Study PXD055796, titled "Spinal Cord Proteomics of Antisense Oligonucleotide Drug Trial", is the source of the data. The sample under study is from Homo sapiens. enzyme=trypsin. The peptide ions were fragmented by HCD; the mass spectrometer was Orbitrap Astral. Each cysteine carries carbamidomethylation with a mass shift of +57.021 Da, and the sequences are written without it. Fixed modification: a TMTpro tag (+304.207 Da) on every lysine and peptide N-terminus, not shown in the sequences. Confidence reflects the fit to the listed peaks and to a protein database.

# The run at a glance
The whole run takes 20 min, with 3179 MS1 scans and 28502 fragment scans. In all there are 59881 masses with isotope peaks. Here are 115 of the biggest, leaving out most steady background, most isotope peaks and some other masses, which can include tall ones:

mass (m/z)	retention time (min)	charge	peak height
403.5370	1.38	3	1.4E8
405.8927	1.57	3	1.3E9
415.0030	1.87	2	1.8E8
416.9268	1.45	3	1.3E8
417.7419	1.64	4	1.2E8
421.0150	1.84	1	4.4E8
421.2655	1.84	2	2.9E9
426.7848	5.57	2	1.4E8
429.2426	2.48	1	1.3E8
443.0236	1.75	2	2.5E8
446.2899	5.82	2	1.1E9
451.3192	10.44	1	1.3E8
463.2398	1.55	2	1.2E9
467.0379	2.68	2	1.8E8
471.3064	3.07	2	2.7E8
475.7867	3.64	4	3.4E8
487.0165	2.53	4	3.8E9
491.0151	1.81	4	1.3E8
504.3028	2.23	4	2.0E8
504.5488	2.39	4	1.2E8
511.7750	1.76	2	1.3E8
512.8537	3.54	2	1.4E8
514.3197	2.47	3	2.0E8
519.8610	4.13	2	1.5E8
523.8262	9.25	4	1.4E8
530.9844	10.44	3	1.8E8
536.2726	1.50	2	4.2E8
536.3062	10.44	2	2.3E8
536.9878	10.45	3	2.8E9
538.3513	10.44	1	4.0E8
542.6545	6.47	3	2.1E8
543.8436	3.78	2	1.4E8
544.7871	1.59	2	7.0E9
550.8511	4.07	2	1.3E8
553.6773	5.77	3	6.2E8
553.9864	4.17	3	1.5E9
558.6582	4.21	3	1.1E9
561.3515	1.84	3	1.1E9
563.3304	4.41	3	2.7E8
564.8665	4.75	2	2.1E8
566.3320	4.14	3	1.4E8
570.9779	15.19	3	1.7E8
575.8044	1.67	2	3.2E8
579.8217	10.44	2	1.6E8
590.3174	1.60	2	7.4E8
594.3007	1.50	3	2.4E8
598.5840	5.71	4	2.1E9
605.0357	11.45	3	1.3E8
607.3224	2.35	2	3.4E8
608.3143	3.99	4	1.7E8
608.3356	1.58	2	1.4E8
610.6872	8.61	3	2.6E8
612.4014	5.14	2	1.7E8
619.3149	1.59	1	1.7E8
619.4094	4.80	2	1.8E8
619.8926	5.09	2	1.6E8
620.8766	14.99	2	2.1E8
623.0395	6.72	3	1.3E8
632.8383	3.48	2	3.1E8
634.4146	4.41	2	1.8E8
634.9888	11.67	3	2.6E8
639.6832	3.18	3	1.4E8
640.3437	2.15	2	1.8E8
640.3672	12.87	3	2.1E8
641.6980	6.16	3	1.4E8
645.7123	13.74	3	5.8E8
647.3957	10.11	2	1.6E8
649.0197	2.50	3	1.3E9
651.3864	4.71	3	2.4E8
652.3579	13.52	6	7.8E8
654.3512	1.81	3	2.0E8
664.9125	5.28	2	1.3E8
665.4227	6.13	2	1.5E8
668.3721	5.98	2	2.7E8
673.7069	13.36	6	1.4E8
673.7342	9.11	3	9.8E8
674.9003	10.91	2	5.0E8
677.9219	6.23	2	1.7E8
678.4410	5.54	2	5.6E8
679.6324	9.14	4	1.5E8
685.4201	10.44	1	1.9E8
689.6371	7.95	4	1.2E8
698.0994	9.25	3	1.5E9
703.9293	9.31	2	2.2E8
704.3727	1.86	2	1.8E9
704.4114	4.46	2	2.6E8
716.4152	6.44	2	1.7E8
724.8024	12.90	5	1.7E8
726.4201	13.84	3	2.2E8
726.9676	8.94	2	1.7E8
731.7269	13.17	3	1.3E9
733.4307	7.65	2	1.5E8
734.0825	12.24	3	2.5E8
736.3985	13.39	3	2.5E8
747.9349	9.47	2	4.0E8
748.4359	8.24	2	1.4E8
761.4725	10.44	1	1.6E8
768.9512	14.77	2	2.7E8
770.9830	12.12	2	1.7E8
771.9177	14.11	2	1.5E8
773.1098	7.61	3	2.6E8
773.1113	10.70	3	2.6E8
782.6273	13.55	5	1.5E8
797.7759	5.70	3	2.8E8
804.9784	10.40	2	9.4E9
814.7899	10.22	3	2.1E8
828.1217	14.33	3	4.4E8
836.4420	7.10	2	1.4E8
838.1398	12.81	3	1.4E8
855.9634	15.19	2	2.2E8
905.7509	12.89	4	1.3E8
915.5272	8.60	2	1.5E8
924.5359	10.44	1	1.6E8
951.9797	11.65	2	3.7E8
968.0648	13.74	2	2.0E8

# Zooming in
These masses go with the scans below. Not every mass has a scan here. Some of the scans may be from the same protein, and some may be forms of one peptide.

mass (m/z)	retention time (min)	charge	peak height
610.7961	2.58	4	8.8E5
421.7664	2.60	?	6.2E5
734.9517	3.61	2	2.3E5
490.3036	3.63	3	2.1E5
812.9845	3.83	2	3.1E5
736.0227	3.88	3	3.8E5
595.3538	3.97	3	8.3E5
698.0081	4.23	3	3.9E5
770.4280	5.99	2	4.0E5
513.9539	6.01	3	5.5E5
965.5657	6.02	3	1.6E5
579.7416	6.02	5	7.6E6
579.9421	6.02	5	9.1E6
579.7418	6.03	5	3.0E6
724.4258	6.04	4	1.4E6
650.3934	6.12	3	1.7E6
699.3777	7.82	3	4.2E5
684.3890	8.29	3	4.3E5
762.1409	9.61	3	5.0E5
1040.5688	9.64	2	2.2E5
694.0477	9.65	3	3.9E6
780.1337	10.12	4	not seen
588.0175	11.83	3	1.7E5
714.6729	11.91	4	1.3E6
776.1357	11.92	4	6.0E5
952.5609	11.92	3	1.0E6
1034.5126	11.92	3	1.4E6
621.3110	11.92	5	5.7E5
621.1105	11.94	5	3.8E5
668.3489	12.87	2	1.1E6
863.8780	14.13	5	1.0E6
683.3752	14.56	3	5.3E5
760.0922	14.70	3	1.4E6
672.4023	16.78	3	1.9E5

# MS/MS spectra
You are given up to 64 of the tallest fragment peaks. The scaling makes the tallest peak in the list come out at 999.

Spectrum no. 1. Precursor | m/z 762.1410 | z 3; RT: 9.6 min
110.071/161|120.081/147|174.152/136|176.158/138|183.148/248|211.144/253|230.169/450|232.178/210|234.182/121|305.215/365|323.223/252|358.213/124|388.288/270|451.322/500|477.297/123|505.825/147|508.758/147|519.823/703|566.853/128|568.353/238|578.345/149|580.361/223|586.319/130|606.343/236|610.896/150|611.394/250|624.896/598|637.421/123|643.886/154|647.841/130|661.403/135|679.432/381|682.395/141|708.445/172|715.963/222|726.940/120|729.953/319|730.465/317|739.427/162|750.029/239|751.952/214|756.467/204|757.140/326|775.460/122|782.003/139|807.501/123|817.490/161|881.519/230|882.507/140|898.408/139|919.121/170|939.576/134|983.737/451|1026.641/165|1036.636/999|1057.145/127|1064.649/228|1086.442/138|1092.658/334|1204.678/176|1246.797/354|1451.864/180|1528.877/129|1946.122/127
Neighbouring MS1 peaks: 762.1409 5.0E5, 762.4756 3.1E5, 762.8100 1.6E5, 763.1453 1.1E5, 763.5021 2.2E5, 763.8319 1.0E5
Peak identities: 451.322: y1 +K, 580.361: y2 +E, 679.432: y3 +V, 939.576: y5 +LF, 1036.636: y6 +P, 1246.797: y8 +PI, 477.297: b2 +TA, 606.343: b3 +E, 519.823: b4^2 +K, 568.353: b5^2 +P, 624.896: b6^2 +I, 729.953: b8^2 +PL, 566.853: y7-NH3^2, 578.345: a3, 756.467: p-NH3^3, 358.213: internal-PLF, 586.319: internal-PLFVE, 120.081: imm F, 305.215: intact tag
Proposed peptide: TAEKPIPLFVEK
Chance of being right: 0.99
Competing matches: none in contention

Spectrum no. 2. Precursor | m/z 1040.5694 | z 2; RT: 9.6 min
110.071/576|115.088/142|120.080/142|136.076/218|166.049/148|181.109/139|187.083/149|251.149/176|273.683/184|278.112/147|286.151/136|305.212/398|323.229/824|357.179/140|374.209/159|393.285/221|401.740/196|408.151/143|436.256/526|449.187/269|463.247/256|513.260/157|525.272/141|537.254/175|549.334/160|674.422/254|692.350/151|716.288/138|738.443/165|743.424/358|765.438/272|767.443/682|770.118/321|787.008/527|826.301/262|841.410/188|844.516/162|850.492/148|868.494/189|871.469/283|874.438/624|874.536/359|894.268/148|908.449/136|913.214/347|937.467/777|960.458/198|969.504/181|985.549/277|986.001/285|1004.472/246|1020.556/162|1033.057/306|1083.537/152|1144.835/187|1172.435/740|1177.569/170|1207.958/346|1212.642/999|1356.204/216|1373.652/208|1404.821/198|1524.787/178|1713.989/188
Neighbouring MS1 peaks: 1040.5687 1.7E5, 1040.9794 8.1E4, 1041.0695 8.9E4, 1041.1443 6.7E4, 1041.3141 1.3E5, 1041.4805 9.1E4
Peak identities: 743.424: y3 +YEK, 1212.642: y8, 436.256: b1 +M, 549.334: b2 +L, 767.443: b4 +FA, 868.494: b5 +T, 850.492: b5-H2O, 120.080: imm F, 136.076: imm Y, 305.212: intact tag
Proposed peptide: MLFATPPSSTYEK
Chance of being right: 0.90
Competing matches: none in contention

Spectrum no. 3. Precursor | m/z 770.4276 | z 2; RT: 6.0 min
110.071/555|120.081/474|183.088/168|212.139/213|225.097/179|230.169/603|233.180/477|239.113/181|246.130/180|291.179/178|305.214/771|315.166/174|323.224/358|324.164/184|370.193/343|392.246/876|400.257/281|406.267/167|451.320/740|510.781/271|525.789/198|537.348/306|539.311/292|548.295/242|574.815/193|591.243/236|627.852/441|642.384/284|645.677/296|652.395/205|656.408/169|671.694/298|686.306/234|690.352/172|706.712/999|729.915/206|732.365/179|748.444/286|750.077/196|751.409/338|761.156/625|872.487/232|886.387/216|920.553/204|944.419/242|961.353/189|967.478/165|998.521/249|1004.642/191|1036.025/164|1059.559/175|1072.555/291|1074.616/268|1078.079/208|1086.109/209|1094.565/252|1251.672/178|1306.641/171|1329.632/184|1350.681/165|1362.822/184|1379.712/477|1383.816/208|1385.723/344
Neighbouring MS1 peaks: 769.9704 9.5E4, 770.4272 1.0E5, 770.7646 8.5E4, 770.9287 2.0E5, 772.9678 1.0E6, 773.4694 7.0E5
Peak identities: 451.320: y1 +K, 574.815: y6^2, 392.246: b1 +S, 539.311: b2 +F, 652.395: b3 +I, 120.081: imm F, 305.214: intact tag
Proposed peptide: SFICNYK
Chance of being right: 0.85
Competing matches: none in contention

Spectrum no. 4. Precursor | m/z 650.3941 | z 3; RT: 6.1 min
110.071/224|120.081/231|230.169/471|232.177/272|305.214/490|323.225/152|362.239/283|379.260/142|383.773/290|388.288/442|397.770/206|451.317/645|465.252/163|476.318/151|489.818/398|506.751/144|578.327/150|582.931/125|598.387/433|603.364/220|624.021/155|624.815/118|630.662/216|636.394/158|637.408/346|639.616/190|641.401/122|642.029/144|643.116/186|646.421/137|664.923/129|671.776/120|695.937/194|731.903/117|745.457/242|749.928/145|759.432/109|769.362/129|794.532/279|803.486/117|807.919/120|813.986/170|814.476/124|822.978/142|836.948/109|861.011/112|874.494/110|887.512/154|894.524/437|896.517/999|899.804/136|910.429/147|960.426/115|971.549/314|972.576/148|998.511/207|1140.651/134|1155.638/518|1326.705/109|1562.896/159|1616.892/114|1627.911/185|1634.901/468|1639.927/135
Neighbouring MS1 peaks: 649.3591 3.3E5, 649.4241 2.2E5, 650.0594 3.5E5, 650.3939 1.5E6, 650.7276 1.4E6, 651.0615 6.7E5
Peak identities: 451.317: y1 +K, 598.387: y2 +F, 745.457: y3 +F, 874.494: y4 +E, 971.549: y5 +P, 1155.638: y7 +PS, 578.327: y7^2, 362.239: b1 +G, 794.532: b2 +K, 397.770: b2^2, 489.818: b4^2 +PS, 749.928: b8^2, 120.081: imm F, 305.214: intact tag
Proposed peptide: GKPSPEFFK
Chance of being right: 0.99
Competing matches: none in contention

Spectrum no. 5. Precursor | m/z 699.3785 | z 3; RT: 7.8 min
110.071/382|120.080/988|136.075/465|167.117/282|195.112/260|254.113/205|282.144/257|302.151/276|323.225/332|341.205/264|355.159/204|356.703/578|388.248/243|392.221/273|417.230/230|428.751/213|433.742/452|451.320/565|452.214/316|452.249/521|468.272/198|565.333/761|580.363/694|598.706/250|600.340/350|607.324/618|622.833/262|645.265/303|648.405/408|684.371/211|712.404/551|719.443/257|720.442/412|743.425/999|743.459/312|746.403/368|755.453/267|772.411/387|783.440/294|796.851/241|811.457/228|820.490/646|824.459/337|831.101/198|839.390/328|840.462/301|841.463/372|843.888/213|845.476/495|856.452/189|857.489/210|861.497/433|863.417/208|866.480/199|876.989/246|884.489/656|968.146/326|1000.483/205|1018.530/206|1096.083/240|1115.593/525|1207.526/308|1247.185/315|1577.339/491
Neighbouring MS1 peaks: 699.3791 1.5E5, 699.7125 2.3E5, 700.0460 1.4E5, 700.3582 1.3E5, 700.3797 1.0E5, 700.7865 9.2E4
Relative to scan 2, the neutral mass is about 15.99 Da heavier. The peaks in common include scan 2's y3. Shifted by that mass: that scan's b1 to 452.249, b2 to 565.333, b4 to 783.440, b5 to 884.489.
Peak identities: 451.320: y1 +K, 580.363: y2 +E, 743.425: y3 +Y, 1018.530: y6 +SST, 1115.593: y7 +P, 452.249: b1 +M(ox), 565.333: b2 +L, 712.404: b3 +F, 783.440: b4 +A, 884.489: b5 +T, 648.405: b3-CH4SO, 719.443: b4-CH4SO, 820.490: b5-CH4SO, 866.480: b5-H2O, 282.144: internal-PPS, 120.080: imm F, 136.075: imm Y
Proposed peptide: M(ox)LFATPPSSTYEK
Chance of being right: 0.99
Competing matches: none in contention

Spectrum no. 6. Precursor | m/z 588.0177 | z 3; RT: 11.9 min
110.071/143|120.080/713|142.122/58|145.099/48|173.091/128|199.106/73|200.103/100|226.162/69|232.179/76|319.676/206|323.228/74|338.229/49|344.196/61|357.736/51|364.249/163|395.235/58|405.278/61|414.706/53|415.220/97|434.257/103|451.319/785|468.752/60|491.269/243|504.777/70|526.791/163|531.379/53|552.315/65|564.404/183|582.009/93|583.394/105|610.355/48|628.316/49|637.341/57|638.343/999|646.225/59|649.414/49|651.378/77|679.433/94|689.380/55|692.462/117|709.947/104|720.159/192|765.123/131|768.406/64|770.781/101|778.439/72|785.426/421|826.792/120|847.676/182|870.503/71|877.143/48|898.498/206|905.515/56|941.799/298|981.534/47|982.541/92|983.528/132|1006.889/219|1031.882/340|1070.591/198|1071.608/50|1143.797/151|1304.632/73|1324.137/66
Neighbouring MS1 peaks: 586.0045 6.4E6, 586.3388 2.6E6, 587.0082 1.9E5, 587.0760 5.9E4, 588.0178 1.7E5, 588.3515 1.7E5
Peak identities: 451.319: y1 +K, 226.162: y1^2, 564.404: y2 +L, 692.462: y3 +Q, 434.257: b1 +E, 491.269: b2 +G, 638.343: b3 +F, 785.426: b4 +F, 898.498: b5 +L, 1070.591: b7 +TA, 981.534: b6-H2O, 610.355: a3, 870.503: a5, 582.009: p-H2O^3, 173.091: internal-TA, 200.103: internal-AQ, 120.080: imm F
Proposed peptide: EGFFLTAQLK
Chance of being right: 0.99
Competing matches: none in contention

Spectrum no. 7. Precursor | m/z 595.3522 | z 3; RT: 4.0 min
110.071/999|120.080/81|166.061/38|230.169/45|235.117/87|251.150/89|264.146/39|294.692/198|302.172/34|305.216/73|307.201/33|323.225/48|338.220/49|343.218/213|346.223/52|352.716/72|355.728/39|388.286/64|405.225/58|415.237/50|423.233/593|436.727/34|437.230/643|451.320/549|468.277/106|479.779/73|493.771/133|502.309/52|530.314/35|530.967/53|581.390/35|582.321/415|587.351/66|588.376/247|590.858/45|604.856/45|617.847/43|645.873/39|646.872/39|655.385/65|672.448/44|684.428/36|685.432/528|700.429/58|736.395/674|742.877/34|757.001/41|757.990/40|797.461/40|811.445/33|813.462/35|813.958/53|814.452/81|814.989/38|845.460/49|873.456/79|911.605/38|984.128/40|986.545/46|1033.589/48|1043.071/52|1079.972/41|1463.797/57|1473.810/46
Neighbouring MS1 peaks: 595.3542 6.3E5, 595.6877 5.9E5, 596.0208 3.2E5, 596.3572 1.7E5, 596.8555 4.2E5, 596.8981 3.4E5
Peak identities: 451.320: y1 +K, 588.376: y2 +H, 294.692: y2^2, 685.432: y3 +P, 343.218: y3^2, 911.605: y5 +LL, 468.277: b1 +Y, 582.321: b2 +N, 736.395: b4 +PG, 873.456: b5 +H, 437.230: b5^2, 986.545: b6 +L, 493.771: b6^2, 845.460: a5, 235.117: internal-PH, 251.150: internal-HL, 405.225: internal-PGHL, 110.071: imm H, 305.216: intact tag
Proposed peptide: YNPGHLLPHK
Chance of being right: 0.99
Competing matches: none in contention

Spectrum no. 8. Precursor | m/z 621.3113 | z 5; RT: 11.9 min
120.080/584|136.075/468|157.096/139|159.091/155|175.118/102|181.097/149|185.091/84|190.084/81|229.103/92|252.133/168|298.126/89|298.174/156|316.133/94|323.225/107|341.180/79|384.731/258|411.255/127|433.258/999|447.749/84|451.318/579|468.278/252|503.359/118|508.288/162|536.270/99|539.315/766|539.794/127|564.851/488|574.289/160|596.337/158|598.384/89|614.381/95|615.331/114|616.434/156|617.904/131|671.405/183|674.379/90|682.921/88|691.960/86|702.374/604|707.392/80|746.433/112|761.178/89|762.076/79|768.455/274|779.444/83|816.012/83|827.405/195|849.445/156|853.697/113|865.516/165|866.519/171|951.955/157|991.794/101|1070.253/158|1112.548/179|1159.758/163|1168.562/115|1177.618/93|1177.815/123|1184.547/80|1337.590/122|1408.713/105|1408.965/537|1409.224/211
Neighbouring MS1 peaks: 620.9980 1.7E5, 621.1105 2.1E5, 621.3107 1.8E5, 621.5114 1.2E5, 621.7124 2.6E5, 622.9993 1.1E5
Peak identities: 451.318: y1 +K, 614.381: y2 +Y, 671.405: y3 +G, 768.455: y4 +P, 384.731: y4^2, 865.516: y5 +P, 433.258: y5^2, 468.278: b1 +Y, 539.315: b2 +A, 702.374: b3 +Y, 849.445: b4 +F, 674.379: a3, 157.096: internal-SP-CO, 185.091: internal-SP, 252.133: internal-PPG, 298.174: internal-PLS, 316.133: internal-SPM, 120.080: imm F, 136.075: imm Y, 866.519: y5+i
Proposed peptide: YAYFN(deam)GCSSPTAPLSPMSPPGYK at M+1
Chance of being right: 0.90
Competing matches: none in contention

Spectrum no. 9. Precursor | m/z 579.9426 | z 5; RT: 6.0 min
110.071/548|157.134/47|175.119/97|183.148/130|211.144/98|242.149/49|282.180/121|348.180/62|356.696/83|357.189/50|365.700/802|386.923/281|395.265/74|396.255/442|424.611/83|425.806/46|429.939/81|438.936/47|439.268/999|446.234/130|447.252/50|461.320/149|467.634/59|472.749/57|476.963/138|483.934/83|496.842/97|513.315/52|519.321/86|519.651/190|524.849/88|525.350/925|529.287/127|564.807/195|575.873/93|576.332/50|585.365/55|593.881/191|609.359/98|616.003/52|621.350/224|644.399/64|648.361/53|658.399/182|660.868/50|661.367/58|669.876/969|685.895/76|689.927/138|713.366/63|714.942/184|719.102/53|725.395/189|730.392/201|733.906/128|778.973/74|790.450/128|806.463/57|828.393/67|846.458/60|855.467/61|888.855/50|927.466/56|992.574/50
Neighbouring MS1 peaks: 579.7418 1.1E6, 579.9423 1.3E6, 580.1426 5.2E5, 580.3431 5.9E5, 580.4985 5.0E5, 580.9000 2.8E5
Peak identities: 175.119: y1 +R, 446.234: y4 +PSS, 730.392: y6 +QR, 365.700: y6^2, 472.749: y8^2 +VD, 529.287: y9^2 +I, 564.807: y10^2 +A, 621.350: y11^2 +L, 669.876: y12^2 +P, 733.906: y13^2 +Q, 790.450: y14^2 +L, 616.003: y16^3 +HE, 425.806: b2^2 +KL, 461.320: b3^2 +A, 496.842: b4^2 +A, 525.350: b5^2 +G, 593.881: b6^2 +H, 396.255: b6^3, 658.399: b7^2 +E, 439.268: b7^3, 714.942: b8^2 +L, 476.963: b8^3, 778.973: b9^2 +Q, 519.651: b9^3, 713.366: y6-NH3, 356.696: y6-H2O^2, 357.189: y6-NH3^2, 828.393: y7-NH3, 927.466: y8-NH3, 660.868: y12-H2O^2, 661.367: y12-NH3^2, 725.395: y13-NH3^2, 846.458: y15-NH3^2, 585.365: b6-NH3^2, 576.332: p-NH3^5, 183.148: internal-PL-CO, 211.144: internal-PL, 242.149: internal-LQ, 282.180: internal-PLA, 395.265: internal-PLAI, 609.359: internal-PLAIVD, 110.071: imm H
Proposed peptide: KLAAGHELQPLAIVDQRPSSR at M+1
Chance of being right: 0.99
Competing matches: none in contention

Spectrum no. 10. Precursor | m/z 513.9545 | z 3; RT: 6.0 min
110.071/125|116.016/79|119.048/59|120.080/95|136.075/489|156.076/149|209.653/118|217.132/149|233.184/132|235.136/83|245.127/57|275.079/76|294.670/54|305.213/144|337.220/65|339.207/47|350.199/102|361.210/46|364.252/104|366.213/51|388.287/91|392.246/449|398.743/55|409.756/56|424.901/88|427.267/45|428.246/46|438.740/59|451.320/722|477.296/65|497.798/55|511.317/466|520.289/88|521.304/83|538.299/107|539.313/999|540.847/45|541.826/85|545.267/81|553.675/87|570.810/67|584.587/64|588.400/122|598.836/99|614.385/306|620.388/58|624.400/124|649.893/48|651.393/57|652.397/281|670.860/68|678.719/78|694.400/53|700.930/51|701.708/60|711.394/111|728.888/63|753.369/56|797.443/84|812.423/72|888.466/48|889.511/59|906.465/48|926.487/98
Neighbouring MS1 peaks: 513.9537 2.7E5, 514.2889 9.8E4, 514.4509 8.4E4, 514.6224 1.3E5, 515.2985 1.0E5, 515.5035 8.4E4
The same neutral mass as scan 3, at another charge and at about the same time. Recurring here: that scan's b1, b2, b3 and y1.
Peak identities: 451.320: y1 +K, 614.385: y2 +Y, 888.466: y4 +CN, 392.246: b1 +S, 539.313: b2 +F, 652.397: b3 +I, 812.423: b4 +C, 926.487: b5 +N, 711.394: y3-NH3, 521.304: b2-H2O, 364.252: a1, 511.317: a2, 624.400: a3, 275.079: internal-CN, 120.080: imm F, 136.075: imm Y, 305.213: intact tag
Proposed peptide: SFICNYK
Chance of being right: 0.99
Competing matches: none in contention

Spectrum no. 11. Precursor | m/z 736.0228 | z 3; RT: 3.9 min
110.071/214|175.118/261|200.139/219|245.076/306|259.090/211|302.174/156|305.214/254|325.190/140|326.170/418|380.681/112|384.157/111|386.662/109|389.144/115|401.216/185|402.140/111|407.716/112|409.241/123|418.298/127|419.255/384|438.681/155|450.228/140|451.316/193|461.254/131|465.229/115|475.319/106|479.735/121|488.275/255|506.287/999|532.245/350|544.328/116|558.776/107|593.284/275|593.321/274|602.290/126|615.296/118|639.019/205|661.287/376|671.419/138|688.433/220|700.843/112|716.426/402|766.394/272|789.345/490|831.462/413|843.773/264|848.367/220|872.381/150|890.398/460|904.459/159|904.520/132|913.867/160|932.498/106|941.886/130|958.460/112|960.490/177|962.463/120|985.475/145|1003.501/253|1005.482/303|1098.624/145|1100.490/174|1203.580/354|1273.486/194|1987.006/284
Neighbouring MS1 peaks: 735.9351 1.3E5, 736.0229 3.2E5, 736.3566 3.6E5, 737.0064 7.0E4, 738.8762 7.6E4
Peak identities: 175.118: y1 +R, 532.245: y4 +NQD, 661.287: y5 +E, 789.345: y6 +Q, 890.398: y7 +T, 419.255: b1 +N, 506.287: b2 +S, 716.426: b4 +PL, 960.490: b6 +DE, 1203.580: b8 +EN, 386.662: y6-NH3^2, 872.381: y7-H2O, 985.475: y8-H2O, 1100.490: y9-NH3, 488.275: b2-H2O, 688.433: a4, 932.498: a6, 326.170: internal-PLD, 305.214: intact tag
Proposed peptide: NSPLDEENLTQENQDR
Chance of being right: 0.99
Competing matches: none in contention

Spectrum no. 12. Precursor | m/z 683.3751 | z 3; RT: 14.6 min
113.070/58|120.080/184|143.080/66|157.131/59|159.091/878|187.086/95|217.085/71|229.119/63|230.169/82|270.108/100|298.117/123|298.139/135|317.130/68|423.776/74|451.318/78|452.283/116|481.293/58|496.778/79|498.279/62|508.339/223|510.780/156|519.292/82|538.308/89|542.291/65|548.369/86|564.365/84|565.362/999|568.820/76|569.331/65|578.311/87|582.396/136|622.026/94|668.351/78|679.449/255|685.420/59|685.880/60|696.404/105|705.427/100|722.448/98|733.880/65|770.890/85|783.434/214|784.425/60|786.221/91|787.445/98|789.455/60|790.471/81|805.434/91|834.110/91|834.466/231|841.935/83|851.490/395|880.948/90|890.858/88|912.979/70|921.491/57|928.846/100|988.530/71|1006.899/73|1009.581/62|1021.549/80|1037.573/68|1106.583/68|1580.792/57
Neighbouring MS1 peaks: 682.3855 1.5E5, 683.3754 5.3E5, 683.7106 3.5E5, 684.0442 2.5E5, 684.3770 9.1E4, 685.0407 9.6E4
Peak identities: 451.318: y1 +K, 508.339: y2 +G, 696.404: y4 +MG, 783.434: y5 +S, 452.283: b1 +F, 565.362: b2 +L, 722.448: b3 +R(cit), 851.490: b4 +E, 1037.573: b5 +W, 519.292: b5^2, 568.820: b6^2 +V, 770.890: b10^2, 705.427: b3-NH3, 834.466: b4-NH3, 510.780: b5-NH3^2, 668.351: b8-NH3^2, 733.880: b9-NH3^2, 1580.792: b11-NH3, 1009.581: a5, 229.119: internal-VE, 120.080: imm F, 159.091: imm W
Proposed peptide: FLR(cit)EWVESMGGK
Chance of being right: 0.80
Competing matches: none in contention

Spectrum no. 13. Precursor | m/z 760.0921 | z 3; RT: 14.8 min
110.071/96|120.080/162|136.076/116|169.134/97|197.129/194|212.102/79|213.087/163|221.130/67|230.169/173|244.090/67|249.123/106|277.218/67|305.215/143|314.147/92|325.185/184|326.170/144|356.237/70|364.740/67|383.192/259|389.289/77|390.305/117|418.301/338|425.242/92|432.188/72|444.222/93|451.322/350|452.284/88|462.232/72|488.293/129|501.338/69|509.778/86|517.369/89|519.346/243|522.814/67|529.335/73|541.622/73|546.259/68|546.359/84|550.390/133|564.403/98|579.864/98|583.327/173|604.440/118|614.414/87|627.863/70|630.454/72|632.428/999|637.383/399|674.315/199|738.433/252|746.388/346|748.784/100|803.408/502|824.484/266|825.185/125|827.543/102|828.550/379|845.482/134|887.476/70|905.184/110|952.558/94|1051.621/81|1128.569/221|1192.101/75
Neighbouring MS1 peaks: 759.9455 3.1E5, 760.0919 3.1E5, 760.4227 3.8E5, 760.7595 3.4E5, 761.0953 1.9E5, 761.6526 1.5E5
Peak identities: 451.322: y1 +K, 637.383: y3 +GE, 738.433: y4 +T, 952.558: y6 +TL, 1051.621: y7 +V, 452.284: b1 +F, 583.327: b2 +M, 746.388: b3 +Y, 803.408: b4 +G, 1128.569: b7 +PLD, 326.170: internal-PLD, 383.192: internal-GPLD, 425.242: internal-PLDV, 120.080: imm F, 136.076: imm Y, 305.215: intact tag
Proposed peptide: FMYGPLDVVTLTGEK
Chance of being right: 0.99
Competing matches: none in contention

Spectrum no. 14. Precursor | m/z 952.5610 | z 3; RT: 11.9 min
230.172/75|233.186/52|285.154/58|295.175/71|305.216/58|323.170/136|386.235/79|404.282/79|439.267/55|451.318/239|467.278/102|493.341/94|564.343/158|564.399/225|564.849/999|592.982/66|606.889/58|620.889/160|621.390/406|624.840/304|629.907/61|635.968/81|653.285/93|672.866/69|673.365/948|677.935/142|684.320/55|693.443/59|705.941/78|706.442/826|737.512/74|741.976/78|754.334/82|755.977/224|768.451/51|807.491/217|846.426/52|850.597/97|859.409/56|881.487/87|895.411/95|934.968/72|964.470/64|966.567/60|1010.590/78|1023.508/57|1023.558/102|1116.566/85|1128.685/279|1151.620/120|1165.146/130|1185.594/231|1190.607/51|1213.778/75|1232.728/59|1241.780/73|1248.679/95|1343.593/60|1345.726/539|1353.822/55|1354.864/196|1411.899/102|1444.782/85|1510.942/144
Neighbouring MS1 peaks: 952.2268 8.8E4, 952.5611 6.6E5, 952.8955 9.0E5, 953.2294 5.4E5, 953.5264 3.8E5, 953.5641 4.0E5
Peak identities: 451.318: y1 +K, 564.399: y2 +L, 693.443: y3 +E, 807.491: y4 +N, 1023.558: y6 +SE, 1151.620: y8 +GA, 1248.679: y9 +P, 624.840: y9^2, 1345.726: y10 +P, 673.365: y10^2, 1444.782: y11 +V, 737.512: b1 +K, 850.597: b2 +L, 1128.685: b4 +YD, 564.849: b4^2, 1241.780: b5 +I, 621.390: b5^2, 1354.864: b6 +L, 677.935: b6^2, 706.442: b7^2 +G, 1510.942: b8 +V, 755.977: b8^2, 1213.778: a5, 323.170: internal-PPGA, 305.216: intact tag
Proposed peptide: KLYDILGVPPGASENELK
Chance of being right: 0.99
Competing matches: none in contention

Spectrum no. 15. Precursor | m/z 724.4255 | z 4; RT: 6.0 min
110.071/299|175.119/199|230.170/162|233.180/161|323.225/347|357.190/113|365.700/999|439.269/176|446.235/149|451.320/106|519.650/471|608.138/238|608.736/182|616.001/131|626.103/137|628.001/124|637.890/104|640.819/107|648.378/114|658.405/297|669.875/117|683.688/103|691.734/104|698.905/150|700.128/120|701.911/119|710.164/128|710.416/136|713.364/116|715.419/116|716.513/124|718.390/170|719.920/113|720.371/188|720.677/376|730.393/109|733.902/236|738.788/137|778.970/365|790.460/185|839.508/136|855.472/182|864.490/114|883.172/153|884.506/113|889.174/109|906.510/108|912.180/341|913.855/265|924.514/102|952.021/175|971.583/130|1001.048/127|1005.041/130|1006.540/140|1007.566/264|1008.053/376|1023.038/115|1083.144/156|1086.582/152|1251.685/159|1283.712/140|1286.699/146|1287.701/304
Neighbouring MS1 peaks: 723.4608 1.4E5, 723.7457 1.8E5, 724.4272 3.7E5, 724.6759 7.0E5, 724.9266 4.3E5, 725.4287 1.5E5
Peak identities: 175.119: y1 +R, 446.235: y4 +PSS, 730.393: y6 +QR, 365.700: y6^2, 669.875: y12^2, 733.902: y13^2 +Q, 616.001: y16^3 +HEL, 1023.038: y19^2 +AAG, 658.405: b7^2, 439.269: b7^3, 778.970: b9^2 +LQ, 519.650: b9^3, 1083.144: b15^2, 713.364: y6-NH3, 357.190: y6-NH3^2, 719.920: p-H2O^4, 110.071: imm H
Proposed peptide: KLAAGHELQPLAIVDQRPSSR
Chance of being right: 0.90
Competing matches: none in contention

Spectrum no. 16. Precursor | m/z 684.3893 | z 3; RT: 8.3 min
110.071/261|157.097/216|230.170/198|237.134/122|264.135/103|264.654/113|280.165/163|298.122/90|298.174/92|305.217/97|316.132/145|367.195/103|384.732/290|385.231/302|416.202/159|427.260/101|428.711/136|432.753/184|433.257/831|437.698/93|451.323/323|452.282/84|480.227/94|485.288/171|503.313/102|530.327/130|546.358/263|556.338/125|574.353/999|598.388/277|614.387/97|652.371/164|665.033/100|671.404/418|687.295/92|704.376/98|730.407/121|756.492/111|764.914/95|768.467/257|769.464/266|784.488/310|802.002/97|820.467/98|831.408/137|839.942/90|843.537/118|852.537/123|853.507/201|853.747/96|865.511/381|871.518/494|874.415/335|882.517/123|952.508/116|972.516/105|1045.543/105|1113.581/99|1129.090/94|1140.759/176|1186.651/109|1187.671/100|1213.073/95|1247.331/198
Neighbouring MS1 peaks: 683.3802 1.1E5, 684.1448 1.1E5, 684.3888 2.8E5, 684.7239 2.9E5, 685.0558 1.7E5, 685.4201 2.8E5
Peak identities: 451.323: y1 +K, 614.387: y2 +Y, 768.467: y4 +PG, 384.732: y4^2, 865.511: y5 +P, 433.257: y5^2, 503.313: b2 +PT, 574.353: b3 +A, 671.404: b4 +P, 784.488: b5 +L, 871.518: b6 +S, 1186.651: b9 +PMS, 730.407: y11-H2O^2, 556.338: b3-H2O, 853.507: b6-H2O, 546.358: a3, 756.492: a5, 280.165: internal-PLS-H2O, 298.122: internal-SPM-H2O, 298.174: internal-PLS, 316.132: internal-SPM, 305.217: intact tag
Proposed peptide: PTAPLSPMSPPGYK
Chance of being right: 0.99
Competing matches: none in contention

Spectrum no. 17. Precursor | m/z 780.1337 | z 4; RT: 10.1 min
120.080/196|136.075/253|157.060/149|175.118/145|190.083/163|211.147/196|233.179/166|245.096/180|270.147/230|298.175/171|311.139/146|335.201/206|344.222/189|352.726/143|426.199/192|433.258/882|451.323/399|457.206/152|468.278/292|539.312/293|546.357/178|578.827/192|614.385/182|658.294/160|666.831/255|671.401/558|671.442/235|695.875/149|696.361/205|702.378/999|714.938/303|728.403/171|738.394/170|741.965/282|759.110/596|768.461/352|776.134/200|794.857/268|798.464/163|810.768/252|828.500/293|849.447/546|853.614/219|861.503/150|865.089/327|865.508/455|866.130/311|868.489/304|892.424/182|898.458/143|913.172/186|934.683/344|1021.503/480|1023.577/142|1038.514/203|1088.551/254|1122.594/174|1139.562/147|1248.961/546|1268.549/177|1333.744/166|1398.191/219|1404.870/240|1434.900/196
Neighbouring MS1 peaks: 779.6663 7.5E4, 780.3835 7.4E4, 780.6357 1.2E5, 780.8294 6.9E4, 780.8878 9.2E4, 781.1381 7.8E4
Relative to scan 16, the neutral mass is about 1066.36 Da heavier. The peaks in common include scan 16's y1, y2, y4, y5 and y5^2.
Peak identities: 451.323: y1 +K, 614.385: y2 +Y, 671.401: y3 +G, 768.461: y4 +P, 865.508: y5 +P, 433.258: y5^2, 468.278: b1 +Y, 539.312: b2 +A, 702.378: b3 +Y, 849.447: b4 +F, 1021.503: b6 +N(deam)G, 1268.549: b8 +CS, 738.394: y11-H2O^2, 270.147: internal-PTA, 298.175: internal-PLS, 120.080: imm F, 136.075: imm Y
Proposed peptide: YAYFN(deam)GCSSPTAPLSPM(ox)SPPGYK
Chance of being right: 0.80
Competing matches: YAYFN(deam)GCSSP(ox)TAPLSPMSPPGYK [0.05]; YAYFN(deam)GCSSPTAP(ox)LSPMSPPGYK [0.05]; YAYFN(deam)GCSSPTAPLSP(ox)MSPPGYK [0.05]

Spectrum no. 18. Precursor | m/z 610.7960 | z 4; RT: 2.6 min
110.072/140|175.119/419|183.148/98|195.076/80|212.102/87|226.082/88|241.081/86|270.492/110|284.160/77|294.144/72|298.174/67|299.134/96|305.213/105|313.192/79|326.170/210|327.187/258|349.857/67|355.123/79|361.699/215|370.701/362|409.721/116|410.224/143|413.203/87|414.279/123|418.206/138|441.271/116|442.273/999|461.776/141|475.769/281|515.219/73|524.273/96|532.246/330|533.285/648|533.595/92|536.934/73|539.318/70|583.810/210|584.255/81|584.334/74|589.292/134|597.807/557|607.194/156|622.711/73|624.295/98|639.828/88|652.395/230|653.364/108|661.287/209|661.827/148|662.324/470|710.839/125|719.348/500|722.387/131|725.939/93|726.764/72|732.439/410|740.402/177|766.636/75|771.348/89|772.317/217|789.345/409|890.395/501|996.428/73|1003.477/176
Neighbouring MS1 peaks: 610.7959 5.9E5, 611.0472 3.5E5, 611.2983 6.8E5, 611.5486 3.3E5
Compared with scan 11, this peptide measures about 234.11 Da heavier. Shared peaks include scan 11's y1, y4, y5, y6 and y7. Moved by the same mass: scan 11's b1 to 653.364 (b3 here), b2 to 740.402 (b4 here).
Peak identities: 175.119: y1 +R, 418.206: y3 +QD, 532.246: y4 +N, 661.287: y5 +E, 789.345: y6 +Q, 890.395: y7 +T, 1003.477: y8 +L, 442.273: b1 +H, 539.318: b2 +P, 653.364: b3 +N, 327.187: b3^2, 740.402: b4 +S, 370.701: b4^2, 475.769: b6^2 +PL, 533.285: b7^2 +D, 597.807: b8^2 +E, 662.324: b9^2 +E, 719.348: b10^2 +N, 515.219: y4-NH3, 772.317: y6-NH3, 722.387: b4-H2O, 361.699: b4-H2O^2, 410.224: b5-H2O^2, 524.273: b7-H2O^2, 589.292: b8-NH3^2, 710.839: b10-NH3^2, 414.279: a1, 212.102: internal-PN, 298.174: internal-SPL, 299.134: internal-PNS, 326.170: internal-PLD, 413.203: internal-SPLD, 584.255: internal-PLDEE, 624.295: internal-PNSPLD, 110.072: imm H, 305.213: intact tag
Proposed peptide: HPNSPLDEENLTQENQDR
Chance of being right: 0.99
Competing matches: none in contention

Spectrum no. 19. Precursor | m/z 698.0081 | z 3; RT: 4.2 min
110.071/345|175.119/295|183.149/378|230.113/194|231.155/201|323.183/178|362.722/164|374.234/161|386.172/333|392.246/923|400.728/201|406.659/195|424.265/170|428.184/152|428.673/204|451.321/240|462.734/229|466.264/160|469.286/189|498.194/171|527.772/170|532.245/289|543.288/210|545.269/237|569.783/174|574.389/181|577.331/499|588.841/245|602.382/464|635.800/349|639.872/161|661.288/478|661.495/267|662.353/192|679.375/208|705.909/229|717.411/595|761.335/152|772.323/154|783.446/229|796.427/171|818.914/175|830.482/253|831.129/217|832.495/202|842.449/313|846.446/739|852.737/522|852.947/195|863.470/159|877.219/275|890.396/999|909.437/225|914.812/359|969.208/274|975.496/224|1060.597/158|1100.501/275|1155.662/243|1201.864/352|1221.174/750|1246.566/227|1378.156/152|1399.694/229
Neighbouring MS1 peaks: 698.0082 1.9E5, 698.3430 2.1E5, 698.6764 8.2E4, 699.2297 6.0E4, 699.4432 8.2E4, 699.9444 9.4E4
Against scan 11, this peptide measures about 114.04 Da lighter. Shared peaks include that scan's y1, y4, y5 and y7. Moved by the same mass: that scan's b2 to 392.246 (b1 here), b4 to 602.382 (b3 here), b6 to 846.446 (b5 here).
Peak identities: 175.119: y1 +R, 532.245: y4 +NQD, 661.288: y5 +E, 890.396: y7 +TQ, 1246.566: y10 +ENL, 392.246: b1 +S, 602.382: b3 +PL, 717.411: b4 +D, 846.446: b5 +E, 975.496: b6 +E, 772.323: y6-NH3, 386.172: y6-H2O^2, 1100.501: y9-NH3, 574.389: a3
Proposed peptide: SPLDEENLTQENQDR
Chance of being right: 0.99
Competing matches: none in contention

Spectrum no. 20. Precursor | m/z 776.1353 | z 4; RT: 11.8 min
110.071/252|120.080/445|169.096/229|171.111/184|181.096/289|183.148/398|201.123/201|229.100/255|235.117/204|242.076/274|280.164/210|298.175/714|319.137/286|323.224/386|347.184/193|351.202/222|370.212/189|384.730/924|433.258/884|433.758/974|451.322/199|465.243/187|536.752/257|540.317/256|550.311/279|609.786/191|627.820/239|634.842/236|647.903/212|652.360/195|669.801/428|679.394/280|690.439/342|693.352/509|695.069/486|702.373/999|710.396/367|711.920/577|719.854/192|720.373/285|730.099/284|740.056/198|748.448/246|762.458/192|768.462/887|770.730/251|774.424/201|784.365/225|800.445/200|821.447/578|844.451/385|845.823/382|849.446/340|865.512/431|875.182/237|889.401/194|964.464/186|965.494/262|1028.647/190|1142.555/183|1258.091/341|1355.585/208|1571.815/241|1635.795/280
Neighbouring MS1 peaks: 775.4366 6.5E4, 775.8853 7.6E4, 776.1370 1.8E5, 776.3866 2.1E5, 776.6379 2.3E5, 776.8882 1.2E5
Against scan 16, this peptide measures about 1050.37 Da heavier. Shared peaks include scan 16's y1, y4, y4^2, y5 and y5^2.
Peak identities: 451.322: y1 +K, 768.462: y4 +PGY, 384.730: y4^2, 865.512: y5 +P, 433.258: y5^2, 702.373: b3 +YAY, 849.446: b4 +F, 964.464: b5 +N(deam), 1355.585: b9, 821.447: a4, 280.164: internal-PLS-H2O, 298.175: internal-PLS, 120.080: imm F, 433.758: y5^2+i
Proposed peptide: YAYFN(deam)GCSSPTAPLSPMSPPGYK
Chance of being right: 0.90
Competing matches: none in contention

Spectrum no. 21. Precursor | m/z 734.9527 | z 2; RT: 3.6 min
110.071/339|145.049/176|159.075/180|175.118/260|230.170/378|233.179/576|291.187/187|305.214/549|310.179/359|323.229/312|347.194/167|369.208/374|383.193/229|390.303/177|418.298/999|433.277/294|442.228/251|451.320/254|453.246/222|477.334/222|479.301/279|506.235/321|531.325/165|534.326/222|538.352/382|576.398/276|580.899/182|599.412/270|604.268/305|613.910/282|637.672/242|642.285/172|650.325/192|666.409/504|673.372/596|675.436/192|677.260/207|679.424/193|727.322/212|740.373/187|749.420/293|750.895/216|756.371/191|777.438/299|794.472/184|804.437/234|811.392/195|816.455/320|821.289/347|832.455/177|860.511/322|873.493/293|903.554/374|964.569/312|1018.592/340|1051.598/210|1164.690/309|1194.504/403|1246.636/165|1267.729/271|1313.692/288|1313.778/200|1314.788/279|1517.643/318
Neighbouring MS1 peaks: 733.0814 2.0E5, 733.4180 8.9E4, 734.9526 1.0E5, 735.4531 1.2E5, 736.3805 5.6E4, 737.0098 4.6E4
Peak identities: 451.320: y1 +K, 538.352: y2 +S, 666.409: y4 +GA, 794.472: y5 +Q, 964.569: y7 +VA, 1051.598: y8 +S, 418.298: b1 +I, 675.436: b4 +SVA, 860.511: b6 +QG, 1018.592: b8 +AS, 777.438: y5-NH3, 390.303: a1, 477.334: a2, 576.398: a3, 305.214: intact tag
Proposed peptide: ISVAQGASK
Chance of being right: 0.99
Competing matches: none in contention

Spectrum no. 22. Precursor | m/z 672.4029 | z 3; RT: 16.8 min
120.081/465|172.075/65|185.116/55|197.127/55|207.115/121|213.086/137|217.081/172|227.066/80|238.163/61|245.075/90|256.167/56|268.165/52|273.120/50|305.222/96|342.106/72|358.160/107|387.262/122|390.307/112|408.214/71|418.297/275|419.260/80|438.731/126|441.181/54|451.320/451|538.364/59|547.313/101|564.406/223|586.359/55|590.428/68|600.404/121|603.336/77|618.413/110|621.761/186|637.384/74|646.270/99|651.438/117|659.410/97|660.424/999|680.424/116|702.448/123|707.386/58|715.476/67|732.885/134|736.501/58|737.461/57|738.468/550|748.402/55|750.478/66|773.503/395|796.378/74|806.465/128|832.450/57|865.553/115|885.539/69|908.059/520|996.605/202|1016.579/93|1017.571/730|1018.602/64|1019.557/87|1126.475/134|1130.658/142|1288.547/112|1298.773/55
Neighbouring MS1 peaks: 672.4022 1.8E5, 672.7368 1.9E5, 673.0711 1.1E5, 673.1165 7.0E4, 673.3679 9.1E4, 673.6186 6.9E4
Peak identities: 451.320: y1 +K, 564.406: y2 +L, 651.438: y3 +S, 738.468: y4 +S, 885.539: y5 +F, 418.297: b1 +I, 660.424: b3 +LE, 773.503: b4 +I, 1017.571: b6 +ED, 1130.658: b7 +L, 390.307: a1, 217.081: internal-ED-CO, 227.066: internal-ED-H2O, 245.075: internal-ED, 358.160: internal-IED, 120.081: imm F
Proposed peptide: ILEIEDLFSSLK
Chance of being right: 0.99
Competing matches: none in contention

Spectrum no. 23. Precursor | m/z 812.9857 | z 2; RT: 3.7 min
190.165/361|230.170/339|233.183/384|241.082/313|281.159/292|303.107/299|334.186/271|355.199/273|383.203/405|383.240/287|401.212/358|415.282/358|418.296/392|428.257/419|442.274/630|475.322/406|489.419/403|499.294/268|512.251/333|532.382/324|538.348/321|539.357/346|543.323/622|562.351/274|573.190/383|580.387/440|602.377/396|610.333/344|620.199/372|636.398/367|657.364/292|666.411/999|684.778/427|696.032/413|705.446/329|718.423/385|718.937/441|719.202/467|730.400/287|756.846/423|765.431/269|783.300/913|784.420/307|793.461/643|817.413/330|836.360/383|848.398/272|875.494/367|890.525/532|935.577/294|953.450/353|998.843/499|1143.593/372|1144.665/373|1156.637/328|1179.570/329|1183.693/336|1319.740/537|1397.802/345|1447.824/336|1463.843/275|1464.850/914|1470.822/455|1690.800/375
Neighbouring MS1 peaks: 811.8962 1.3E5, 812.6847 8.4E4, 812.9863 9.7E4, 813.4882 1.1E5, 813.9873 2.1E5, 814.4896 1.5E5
Peak identities: 538.348: y2 +SK, 666.411: y3 +Q, 383.240: y4^2 +V, 935.577: y6 +GL, 1183.693: y8 +TF, 442.274: b1 +H, 543.323: b2 +T, 1156.637: b8-H2O
Proposed peptide: HTFGLVQSK
Chance of being right: 0.90
Competing matches: none in contention

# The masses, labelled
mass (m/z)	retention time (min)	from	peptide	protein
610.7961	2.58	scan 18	HPNSPLDEENLTQENQDR	SERPINA3
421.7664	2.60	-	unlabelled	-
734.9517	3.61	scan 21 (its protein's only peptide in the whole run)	ISVAQGASK	FCGBP (rests on one peptide)
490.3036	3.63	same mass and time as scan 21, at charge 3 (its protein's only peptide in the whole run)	ISVAQGASK	FCGBP (rests on one peptide)
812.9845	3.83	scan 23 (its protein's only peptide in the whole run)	HTFGLVQSK	TMEM205 (rests on one peptide)
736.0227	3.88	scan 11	NSPLDEENLTQENQDR	SERPINA3
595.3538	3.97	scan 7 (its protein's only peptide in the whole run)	YNPGHLLPHK	FUCA2 (rests on one peptide)
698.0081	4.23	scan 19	SPLDEENLTQENQDR	SERPINA3
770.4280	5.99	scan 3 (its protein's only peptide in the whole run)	SFICNYK	ATXN3L (or a close relative) (rests on one peptide)
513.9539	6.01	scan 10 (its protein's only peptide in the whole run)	SFICNYK	ATXN3L (or a close relative) (rests on one peptide)
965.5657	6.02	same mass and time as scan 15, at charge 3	KLAAGHELQPLAIVDQRPSSR	GJA1
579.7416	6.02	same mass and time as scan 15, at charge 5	KLAAGHELQPLAIVDQRPSSR	GJA1
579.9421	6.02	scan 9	KLAAGHELQPLAIVDQRPSSR at M+1	GJA1
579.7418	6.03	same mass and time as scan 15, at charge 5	KLAAGHELQPLAIVDQRPSSR	GJA1
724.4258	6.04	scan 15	KLAAGHELQPLAIVDQRPSSR	GJA1
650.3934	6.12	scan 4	GKPSPEFFK	LHPP
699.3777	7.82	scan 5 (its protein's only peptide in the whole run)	M(ox)LFATPPSSTYEK	RMDN1 (rests on one peptide)
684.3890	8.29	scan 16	PTAPLSPMSPPGYK	GJA1
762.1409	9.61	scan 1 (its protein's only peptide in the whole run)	TAEKPIPLFVEK	ARHGAP5 (rests on one peptide)
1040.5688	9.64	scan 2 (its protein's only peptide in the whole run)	MLFATPPSSTYEK	RMDN1 (rests on one peptide)
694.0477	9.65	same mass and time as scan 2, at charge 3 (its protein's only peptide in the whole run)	MLFATPPSSTYEK	RMDN1 (rests on one peptide)
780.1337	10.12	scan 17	YAYFN(deam)GCSSPTAPLSPM(ox)SPPGYK (site uncertain)	GJA1
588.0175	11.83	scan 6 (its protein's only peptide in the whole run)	EGFFLTAQLK	THBS2 (rests on one peptide)
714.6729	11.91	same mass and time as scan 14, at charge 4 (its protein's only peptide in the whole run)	KLYDILGVPPGASENELK	DNAJA2 (rests on one peptide)
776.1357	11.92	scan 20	YAYFN(deam)GCSSPTAPLSPMSPPGYK	GJA1
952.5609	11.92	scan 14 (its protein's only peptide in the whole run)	KLYDILGVPPGASENELK	DNAJA2 (rests on one peptide)
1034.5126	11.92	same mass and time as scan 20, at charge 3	YAYFN(deam)GCSSPTAPLSPMSPPGYK	GJA1
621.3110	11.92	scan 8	YAYFN(deam)GCSSPTAPLSPMSPPGYK at M+1	GJA1
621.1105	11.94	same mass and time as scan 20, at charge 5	YAYFN(deam)GCSSPTAPLSPMSPPGYK	GJA1
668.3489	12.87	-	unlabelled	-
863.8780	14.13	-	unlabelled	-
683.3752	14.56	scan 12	FLR(cit)EWVESMGGK (uncertain)	ST13 (or a close relative), if the peptide is right
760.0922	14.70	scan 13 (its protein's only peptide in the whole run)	FMYGPLDVVTLTGEK	PITPNM1 (rests on one peptide)
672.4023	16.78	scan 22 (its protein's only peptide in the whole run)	ILEIEDLFSSLK	PALS1 (rests on one peptide)

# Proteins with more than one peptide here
- Scans 8, 9, 15, 16, 17 and 20: 3 peptides of Gap junction alpha-1 protein (GJA1, P17302). These scans cover residues 265-287 and 346-366 of its 382 residues.
- Scans 11, 18 and 19: 3 peptides of Alpha-1-antichymotrypsin (SERPINA3, P01011). These scans cover residues 24-41 of its 423 residues.